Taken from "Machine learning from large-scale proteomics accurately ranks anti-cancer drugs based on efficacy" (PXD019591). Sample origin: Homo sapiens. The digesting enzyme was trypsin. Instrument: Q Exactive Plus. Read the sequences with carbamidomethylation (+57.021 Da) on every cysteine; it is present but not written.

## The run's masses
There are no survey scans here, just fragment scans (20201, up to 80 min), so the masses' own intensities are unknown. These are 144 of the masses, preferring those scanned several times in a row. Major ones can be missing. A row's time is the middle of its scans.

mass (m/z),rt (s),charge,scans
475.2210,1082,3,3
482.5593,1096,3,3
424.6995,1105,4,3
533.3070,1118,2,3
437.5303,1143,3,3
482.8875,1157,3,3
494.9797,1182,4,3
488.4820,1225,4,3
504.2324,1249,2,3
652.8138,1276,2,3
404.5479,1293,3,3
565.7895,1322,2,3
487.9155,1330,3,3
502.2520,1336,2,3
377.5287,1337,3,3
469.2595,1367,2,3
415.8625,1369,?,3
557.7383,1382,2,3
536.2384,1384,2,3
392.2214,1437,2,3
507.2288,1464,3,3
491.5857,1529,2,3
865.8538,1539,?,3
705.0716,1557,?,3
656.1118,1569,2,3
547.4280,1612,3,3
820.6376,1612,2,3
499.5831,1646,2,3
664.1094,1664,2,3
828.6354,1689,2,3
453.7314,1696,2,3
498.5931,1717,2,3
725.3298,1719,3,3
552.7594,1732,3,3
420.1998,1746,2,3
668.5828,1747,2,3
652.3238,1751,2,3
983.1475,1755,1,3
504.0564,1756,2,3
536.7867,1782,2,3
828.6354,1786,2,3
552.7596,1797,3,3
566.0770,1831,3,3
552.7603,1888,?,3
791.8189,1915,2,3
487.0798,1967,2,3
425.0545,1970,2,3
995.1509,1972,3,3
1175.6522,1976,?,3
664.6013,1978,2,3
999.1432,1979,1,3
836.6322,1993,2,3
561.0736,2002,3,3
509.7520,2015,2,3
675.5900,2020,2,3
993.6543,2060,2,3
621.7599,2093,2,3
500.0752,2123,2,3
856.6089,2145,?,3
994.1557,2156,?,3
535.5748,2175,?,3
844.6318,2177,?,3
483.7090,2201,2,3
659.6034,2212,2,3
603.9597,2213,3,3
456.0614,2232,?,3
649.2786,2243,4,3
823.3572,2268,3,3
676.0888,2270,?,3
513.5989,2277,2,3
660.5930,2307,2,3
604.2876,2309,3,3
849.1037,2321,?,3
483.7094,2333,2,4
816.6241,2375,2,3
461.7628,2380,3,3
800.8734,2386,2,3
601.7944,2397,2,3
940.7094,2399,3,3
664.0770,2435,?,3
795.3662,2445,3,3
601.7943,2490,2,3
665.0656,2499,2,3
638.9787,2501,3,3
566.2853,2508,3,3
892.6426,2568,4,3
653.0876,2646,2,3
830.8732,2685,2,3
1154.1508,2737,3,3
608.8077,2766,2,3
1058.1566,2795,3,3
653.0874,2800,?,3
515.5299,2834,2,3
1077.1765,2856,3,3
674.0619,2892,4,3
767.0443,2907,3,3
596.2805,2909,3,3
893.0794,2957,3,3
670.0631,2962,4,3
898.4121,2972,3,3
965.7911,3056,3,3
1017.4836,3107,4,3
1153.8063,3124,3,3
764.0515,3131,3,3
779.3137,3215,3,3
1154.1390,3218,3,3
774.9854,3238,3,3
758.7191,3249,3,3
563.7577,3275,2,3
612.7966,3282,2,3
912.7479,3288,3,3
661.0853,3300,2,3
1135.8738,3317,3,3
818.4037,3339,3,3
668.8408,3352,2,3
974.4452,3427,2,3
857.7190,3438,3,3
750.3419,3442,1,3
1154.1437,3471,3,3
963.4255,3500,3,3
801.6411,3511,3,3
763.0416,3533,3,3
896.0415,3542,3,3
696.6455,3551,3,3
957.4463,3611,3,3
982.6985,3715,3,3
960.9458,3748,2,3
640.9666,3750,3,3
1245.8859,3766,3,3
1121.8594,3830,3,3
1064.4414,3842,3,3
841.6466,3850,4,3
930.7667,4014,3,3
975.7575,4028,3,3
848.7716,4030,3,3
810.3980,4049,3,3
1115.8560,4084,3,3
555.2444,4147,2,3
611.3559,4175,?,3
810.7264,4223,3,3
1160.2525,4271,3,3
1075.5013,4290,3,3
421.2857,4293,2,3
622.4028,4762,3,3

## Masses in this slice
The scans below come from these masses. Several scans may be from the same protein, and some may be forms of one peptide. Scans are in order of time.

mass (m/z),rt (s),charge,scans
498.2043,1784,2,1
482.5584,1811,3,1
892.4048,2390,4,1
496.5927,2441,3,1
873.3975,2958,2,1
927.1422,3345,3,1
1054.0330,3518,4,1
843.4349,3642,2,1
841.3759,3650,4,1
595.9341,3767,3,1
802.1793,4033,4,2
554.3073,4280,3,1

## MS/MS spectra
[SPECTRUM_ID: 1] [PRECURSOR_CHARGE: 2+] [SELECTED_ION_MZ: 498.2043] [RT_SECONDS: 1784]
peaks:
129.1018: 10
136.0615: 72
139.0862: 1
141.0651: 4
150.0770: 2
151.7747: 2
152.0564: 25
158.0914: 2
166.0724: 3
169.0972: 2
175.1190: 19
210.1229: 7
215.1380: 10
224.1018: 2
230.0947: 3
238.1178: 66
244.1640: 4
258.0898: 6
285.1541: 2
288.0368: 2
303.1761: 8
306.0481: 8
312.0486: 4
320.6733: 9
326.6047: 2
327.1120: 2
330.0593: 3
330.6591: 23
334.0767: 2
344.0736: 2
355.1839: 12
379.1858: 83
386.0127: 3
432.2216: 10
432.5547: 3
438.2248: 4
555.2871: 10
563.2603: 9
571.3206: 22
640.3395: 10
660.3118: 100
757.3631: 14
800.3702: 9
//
What each peak is: [(175.1190, "y1"), (303.1761, "y3"), (432.2216, "y4"), (563.2603, "y5"), (660.3118, "y6"), (330.6591, "y6^2"), (757.3631, "y7"), (379.1858, "y7^2"), (158.0914, "y1-17"), (141.0651, "b2-98"), (238.1178, "b3-98"), (169.0972, "internal-AP")]
Candidate sequences:
- S[+79.9663]APPMEGAR [confident, 99%]
From: Prostate tumor-overexpressed gene 1 protein (PTOV1, Q86YD1)

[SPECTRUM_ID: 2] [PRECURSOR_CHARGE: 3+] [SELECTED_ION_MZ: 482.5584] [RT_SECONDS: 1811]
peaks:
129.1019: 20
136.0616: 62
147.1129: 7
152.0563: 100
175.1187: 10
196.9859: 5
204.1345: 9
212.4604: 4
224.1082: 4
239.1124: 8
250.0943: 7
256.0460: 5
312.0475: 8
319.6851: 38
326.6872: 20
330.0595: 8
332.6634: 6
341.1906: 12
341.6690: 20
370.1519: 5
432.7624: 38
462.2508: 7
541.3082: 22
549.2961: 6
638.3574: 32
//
What each peak is: [(147.1129, "y1"), (204.1345, "y2"), (341.1906, "y3"), (541.3082, "y5"), (638.3574, "y6"), (319.6851, "y6^2"), (370.1519, "b3"), (129.1019, "y1-18")]
Candidate sequences:
- MTHTVS[+79.9663]APSLHGK [tentative, 60%]
- MTHT[+79.9663]VSAPSLHGK [doubtful, 35%]
- MT[+79.9663]HTVSAPSLHGK [doubtful, 5%]
Same sequence; the site is what is uncertain.
From: Pleckstrin homology domain-containing family A member 7 (PLEKHA7, Q6IQ23)

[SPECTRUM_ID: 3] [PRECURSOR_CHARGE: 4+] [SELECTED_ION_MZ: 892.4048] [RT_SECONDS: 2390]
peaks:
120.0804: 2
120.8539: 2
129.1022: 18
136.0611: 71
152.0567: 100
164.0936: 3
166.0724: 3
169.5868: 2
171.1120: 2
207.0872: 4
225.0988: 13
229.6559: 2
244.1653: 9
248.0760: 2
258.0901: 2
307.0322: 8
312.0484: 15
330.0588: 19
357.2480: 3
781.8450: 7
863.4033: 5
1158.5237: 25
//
What each peak is: [(244.1653, "y2"), (1158.5237, "y11"), (781.8450, "y14^2"), (225.0988, "b2"), (129.1022, "y1-18"), (207.0872, "b2-18"), (120.0804, "imm F")]
Candidate sequences:
- HSTIVLDTNDKES[+79.9663]PTASKPCFPENESSPSSPK [doubtful, 30%]
- HST[+79.9663]IVLDTNDKESPTASKPCFPENESSPSSPK [doubtful, 10%]
- HSTIVLDTNDKESPTAS[+79.9663]KPCFPENESSPSSPK [doubtful, 5%]
Same sequence; the site is what is uncertain.
From: Rho GTPase-activating protein 12 (ARHGAP12, Q8IWW6), if the peptide is right

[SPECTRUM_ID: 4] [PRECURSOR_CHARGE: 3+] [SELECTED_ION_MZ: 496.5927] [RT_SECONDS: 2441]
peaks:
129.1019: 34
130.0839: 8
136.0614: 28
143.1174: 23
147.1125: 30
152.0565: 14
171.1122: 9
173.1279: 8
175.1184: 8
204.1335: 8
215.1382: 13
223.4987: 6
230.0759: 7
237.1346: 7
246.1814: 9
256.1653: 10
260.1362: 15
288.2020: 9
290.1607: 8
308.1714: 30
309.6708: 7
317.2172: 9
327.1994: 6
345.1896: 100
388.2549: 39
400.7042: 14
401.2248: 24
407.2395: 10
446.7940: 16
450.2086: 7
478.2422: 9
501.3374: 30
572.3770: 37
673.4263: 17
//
What each peak is: [(147.1125, "y1"), (246.1814, "y2"), (317.2172, "y3"), (388.2549, "y4"), (501.3374, "y5"), (572.3770, "y6"), (673.4263, "y7"), (171.1122, "b2"), (308.1714, "b3"), (407.2395, "b4"), (129.1019, "y1-18"), (130.0839, "y1-17"), (290.1607, "b3-18"), (143.1174, "a2"), (237.1346, "internal-VH"), (256.1653, "internal-ALA"), (327.1994, "internal-ALAA")]
Candidate sequences:
- AVHVSGS[+79.9663]PTALAAVK [fairly confident, 90%]
- AVHVS[+79.9663]GSPTALAAVK [doubtful, 5%]
Same sequence; the site is what is uncertain.
From: Transcriptional regulator QRICH1 (QRICH1, Q2TAL8)

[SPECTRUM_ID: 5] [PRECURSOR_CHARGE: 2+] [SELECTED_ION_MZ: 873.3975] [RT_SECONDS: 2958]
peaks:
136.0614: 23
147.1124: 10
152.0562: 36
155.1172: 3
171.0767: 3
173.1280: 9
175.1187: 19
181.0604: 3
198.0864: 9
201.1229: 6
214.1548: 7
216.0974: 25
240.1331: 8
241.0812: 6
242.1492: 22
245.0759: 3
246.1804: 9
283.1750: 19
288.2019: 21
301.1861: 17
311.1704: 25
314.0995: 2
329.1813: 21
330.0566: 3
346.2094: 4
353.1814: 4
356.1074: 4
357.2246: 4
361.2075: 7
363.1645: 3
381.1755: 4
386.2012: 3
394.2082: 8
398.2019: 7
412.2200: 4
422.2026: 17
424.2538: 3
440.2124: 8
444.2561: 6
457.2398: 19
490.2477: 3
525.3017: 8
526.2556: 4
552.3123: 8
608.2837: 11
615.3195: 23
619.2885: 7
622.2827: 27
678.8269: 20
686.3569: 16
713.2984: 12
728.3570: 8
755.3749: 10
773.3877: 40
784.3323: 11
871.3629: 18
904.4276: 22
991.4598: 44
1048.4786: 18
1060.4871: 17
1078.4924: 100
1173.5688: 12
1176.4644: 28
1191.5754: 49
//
What each peak is: [(175.1187, "y1"), (288.2019, "y2"), (713.2984, "y6"), (784.3323, "y7"), (871.3629, "y8"), (1176.4644, "y11"), (216.0974, "b3"), (329.1813, "b4"), (457.2398, "b5"), (357.2246, "y3-98"), (444.2561, "y4-98"), (615.3195, "y6-98"), (686.3569, "y7-98"), (773.3877, "y8-98"), (904.4276, "y9-98"), (991.4598, "y10-98"), (1078.4924, "y11-98"), (1191.5754, "y12-98"), (198.0864, "b3-18"), (311.1704, "b4-18"), (440.2124, "b5-17"), (552.3123, "b6-18"), (301.1861, "a4"), (173.1280, "internal-SL-28"), (201.1229, "internal-SL"), (214.1548, "internal-LQ-28"), (242.1492, "internal-LQ"), (386.2012, "internal-GSLQ")]
Candidate sequences:
- AGSLQLSSMSAGNSS[+79.9663]LR [fairly confident, 85%]
- AGSLQLSSMSAGNS[+79.9663]SLR [doubtful, 15%]
Same sequence; the site is what is uncertain.
From: Cordon-bleu protein-like 1 (COBLL1, Q53SF7)

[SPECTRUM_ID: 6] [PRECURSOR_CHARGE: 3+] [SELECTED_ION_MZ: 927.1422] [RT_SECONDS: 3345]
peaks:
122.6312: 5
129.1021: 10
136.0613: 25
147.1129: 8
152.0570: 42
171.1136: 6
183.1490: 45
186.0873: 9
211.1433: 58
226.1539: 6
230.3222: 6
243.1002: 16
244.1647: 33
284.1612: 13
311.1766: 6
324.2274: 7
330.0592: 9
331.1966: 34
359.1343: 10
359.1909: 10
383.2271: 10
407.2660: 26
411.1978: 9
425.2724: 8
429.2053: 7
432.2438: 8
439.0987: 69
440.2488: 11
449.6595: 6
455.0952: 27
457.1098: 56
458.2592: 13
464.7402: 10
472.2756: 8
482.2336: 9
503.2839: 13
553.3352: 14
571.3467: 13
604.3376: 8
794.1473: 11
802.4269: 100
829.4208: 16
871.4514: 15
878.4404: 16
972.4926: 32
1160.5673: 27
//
What each peak is: [(147.1129, "y1"), (244.1647, "y2"), (331.1966, "y3"), (432.2438, "y4"), (503.2839, "y5"), (604.3376, "y6"), (802.4269, "y8"), (472.2756, "b5"), (571.3467, "b6"), (129.1021, "y1-18"), (226.1539, "y2-18"), (871.4514, "y9-98"), (972.4926, "y10-98"), (1160.5673, "y12-98"), (284.1612, "b3-18"), (383.2271, "b4-18"), (553.3352, "b6-18"), (324.2274, "internal-PLI"), (359.1909, "internal-STVA"), (425.2724, "internal-PLIT"), (429.2053, "internal-QSVN")]
Candidate sequences:
- ISTVAVQSVNAGAPLITSTS[+79.9663]PTTATSPK [fairly confident, 85%]
From: ETS-related transcription factor Elf-2 (ELF2, Q15723)

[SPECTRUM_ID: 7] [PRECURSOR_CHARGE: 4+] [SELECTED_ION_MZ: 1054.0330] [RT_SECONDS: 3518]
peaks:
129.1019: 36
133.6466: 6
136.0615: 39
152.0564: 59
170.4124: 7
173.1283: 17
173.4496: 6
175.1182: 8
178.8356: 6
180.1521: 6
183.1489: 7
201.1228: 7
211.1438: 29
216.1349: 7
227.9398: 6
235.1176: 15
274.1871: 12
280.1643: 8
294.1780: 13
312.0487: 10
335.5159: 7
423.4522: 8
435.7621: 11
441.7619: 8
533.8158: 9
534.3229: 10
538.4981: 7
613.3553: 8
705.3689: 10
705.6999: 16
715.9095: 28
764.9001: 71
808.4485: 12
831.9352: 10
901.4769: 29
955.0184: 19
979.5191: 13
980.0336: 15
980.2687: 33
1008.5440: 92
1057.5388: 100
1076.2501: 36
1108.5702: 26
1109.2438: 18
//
What each peak is: [(175.1182, "y1"), (274.1871, "y2"), (613.3553, "y5"), (435.7621, "y7^2"), (533.8158, "y9^2"), (764.9001, "y13^2"), (201.1228, "b2"), (715.9095, "y13-98^2"), (1057.5388, "y19-98^2"), (280.1643, "b3-18"), (173.1283, "a2"), (294.1780, "internal-PPV")]
Candidate sequences:
- TVPLFPHPPVPSLSTSESKPPPQPS[+79.9663]PPTS[+79.9663]PVRTPLEVR [tentative, 45%]
- TVPLFPHPPVPSLSTSESKPPPQPS[+79.9663]PPT[+79.9663]SPVRTPLEVR [doubtful, 5%]
- TVPLFPHPPVPSLSTSESKPPPQPS[+79.9663]PPTSPVRT[+79.9663]PLEVR [doubtful, 5%]
Same sequence; the site is what is uncertain.
From: Pleckstrin homology domain-containing family A member 7 (PLEKHA7, Q6IQ23), if the peptide is right

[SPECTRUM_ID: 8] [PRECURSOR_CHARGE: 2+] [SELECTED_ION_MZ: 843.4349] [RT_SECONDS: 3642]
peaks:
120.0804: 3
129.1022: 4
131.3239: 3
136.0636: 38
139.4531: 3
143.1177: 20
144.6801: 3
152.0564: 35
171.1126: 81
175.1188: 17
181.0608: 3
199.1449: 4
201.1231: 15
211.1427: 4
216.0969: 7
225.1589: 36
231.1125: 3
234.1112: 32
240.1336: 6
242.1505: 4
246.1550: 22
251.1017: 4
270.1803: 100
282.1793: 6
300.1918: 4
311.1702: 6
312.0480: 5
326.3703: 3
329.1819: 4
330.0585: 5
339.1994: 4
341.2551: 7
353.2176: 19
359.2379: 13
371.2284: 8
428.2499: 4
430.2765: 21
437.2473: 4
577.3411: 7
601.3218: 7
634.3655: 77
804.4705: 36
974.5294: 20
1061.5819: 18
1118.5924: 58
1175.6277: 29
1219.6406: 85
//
What each peak is: [(175.1188, "y1"), (246.1550, "y2"), (359.2379, "y3"), (430.2765, "y4"), (577.3411, "y5"), (634.3655, "y6"), (804.4705, "y8"), (171.1126, "b2"), (270.1803, "b3"), (437.2473, "y9-98^2"), (974.5294, "y10-98"), (1061.5819, "y11-98"), (1118.5924, "y12-98"), (1219.6406, "y13-98"), (143.1177, "a2"), (199.1449, "internal-VV"), (201.1231, "internal-VT"), (282.1793, "internal-VVT-18"), (300.1918, "internal-VVT"), (371.2284, "internal-AVVT"), (120.0804, "imm F")]
Candidate sequences:
- VAVVTGSTS[+79.9663]GIGFAIAR [leaning, 70%]
- VAVVTGST[+79.9663]SGIGFAIAR [doubtful, 20%]
- VAVVTGS[+79.9663]TSGIGFAIAR [doubtful, 10%]
Same sequence; the site is what is uncertain.
From: Dehydrogenase/reductase SDR family member 2, mitochondrial (DHRS2, Q13268)

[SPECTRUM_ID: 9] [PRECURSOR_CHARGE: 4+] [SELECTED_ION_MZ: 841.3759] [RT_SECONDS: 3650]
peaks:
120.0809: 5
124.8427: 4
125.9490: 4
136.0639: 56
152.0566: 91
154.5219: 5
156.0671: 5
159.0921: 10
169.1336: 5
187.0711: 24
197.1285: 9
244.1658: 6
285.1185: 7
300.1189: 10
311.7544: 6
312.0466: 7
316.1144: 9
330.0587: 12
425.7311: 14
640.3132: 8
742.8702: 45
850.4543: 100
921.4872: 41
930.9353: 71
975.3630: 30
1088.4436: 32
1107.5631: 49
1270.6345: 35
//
What each peak is: [(640.3132, "y5"), (850.4543, "y7"), (425.7311, "y7^2"), (921.4872, "y8"), (1107.5631, "y9"), (1270.6345, "y10"), (930.9353, "y15^2"), (975.3630, "b7"), (1088.4436, "b8"), (169.1336, "internal-VP-28"), (187.0711, "internal-GE"), (197.1285, "internal-VP"), (300.1189, "internal-PSD"), (316.1144, "internal-GEE"), (159.0921, "imm W")]
Candidate sequences:
- LRSY[+79.9663]EDMIGEEVPSDQYYWAPLAQHER [tentative, 60%]
- LRS[+79.9663]YEDMIGEEVPSDQYYWAPLAQHER [doubtful, 30%]
Same sequence; the site is what is uncertain.
From: Catenin delta-1 (CTNND1, O60716)

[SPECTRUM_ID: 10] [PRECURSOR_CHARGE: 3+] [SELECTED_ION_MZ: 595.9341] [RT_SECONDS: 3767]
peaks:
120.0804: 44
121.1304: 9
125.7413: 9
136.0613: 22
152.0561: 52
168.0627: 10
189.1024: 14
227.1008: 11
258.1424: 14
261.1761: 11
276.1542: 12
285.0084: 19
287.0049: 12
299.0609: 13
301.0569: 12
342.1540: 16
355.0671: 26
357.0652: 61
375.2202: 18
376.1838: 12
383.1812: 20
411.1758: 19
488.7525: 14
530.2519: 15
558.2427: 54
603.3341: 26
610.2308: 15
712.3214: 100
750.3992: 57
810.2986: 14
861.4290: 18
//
What each peak is: [(276.1542, "y2"), (375.2202, "y3"), (603.3341, "y5"), (750.3992, "y6"), (488.7525, "y8^2"), (810.2986, "b7"), (258.1424, "y2-18"), (861.4290, "y7-18"), (411.1758, "b4-98"), (558.2427, "b5-98"), (712.3214, "b7-98"), (227.1008, "internal-PE"), (342.1540, "internal-FGH"), (376.1838, "internal-FLD"), (120.0804, "imm F")]
Candidate sequences:
- S[+79.9663]FGHFPGPEFLDVEK [confident, 99%]
From: Rho GTPase-activating protein 12 (ARHGAP12, Q8IWW6)

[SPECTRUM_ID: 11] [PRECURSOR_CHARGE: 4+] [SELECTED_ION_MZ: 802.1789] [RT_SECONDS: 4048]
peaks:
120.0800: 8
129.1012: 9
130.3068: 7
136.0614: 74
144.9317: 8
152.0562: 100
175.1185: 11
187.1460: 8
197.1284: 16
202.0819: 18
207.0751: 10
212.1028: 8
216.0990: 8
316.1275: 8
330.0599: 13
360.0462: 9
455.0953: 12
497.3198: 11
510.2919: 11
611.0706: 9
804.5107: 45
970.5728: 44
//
What each peak is: [(175.1185, "y1"), (497.3198, "y4"), (804.5107, "y7"), (202.0819, "b2"), (316.1275, "b3"), (970.5728, "y9-98"), (510.2919, "internal-PVIAE")]
Candidate sequences:
- NSNPVIAELSQAINSGTLLSKPS[+79.9663]PPLPPKR [tentative, 55%]
From: Phosphatase and actin regulator 4 (PHACTR4, Q8IZ21), if the peptide is right

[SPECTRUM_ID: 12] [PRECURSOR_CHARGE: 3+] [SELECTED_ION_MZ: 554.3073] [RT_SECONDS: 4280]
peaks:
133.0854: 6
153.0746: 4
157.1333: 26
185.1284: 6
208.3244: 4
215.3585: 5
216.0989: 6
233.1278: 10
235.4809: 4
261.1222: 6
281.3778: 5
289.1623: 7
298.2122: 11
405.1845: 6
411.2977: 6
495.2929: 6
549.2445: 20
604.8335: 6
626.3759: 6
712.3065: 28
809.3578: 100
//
What each peak is: [(289.1623, "y2"), (549.2445, "y4"), (712.3065, "y5"), (809.3578, "y6"), (405.1845, "y6^2"), (185.1284, "b2"), (298.2122, "b3"), (411.2977, "b4"), (157.1333, "a2"), (216.0989, "internal-SQ"), (233.1278, "internal-PY-28"), (261.1222, "internal-PY")]
Candidate sequences:
- ALLLSQLLPYMENR [confident, 99%]
From: Dehydrogenase/reductase SDR family member 2, mitochondrial (DHRS2, Q13268)

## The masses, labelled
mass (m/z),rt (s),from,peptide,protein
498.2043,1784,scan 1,S[+79.9663]APPMEGAR,PTOV1
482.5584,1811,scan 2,MTHTVS[+79.9663]APSLHGK (site uncertain),PLEKHA7
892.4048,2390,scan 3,HSTIVLDTNDKES[+79.9663]PTASKPCFPENESSPSSPK (only a guess),"ARHGAP12, if the peptide is right"
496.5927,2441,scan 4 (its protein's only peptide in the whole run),AVHVSGS[+79.9663]PTALAAVK (site uncertain),QRICH1 (rests on one peptide)
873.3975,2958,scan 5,AGSLQLSSMSAGNSS[+79.9663]LR (site uncertain),COBLL1
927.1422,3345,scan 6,ISTVAVQSVNAGAPLITSTS[+79.9663]PTTATSPK,ELF2
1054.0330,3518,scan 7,TVPLFPHPPVPSLSTSESKPPPQPS[+79.9663]PPTS[+79.9663]PVRTPLEVR (only a guess),"PLEKHA7, if the peptide is right"
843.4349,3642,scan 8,VAVVTGSTS[+79.9663]GIGFAIAR (site uncertain),DHRS2
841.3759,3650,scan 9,LRSY[+79.9663]EDMIGEEVPSDQYYWAPLAQHER (site uncertain),CTNND1
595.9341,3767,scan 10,S[+79.9663]FGHFPGPEFLDVEK,ARHGAP12
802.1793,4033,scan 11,NSNPVIAELSQAINSGTLLSKPS[+79.9663]PPLPPKR (uncertain),"PHACTR4, if the peptide is right"
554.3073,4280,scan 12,ALLLSQLLPYMENR,DHRS2

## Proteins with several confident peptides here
- Scans 8 and 12: 2 peptides of Dehydrogenase/reductase SDR family member 2, mitochondrial (DHRS2, Q13268). These scans cover residues 38-54 and 150-163 of its 280 residues.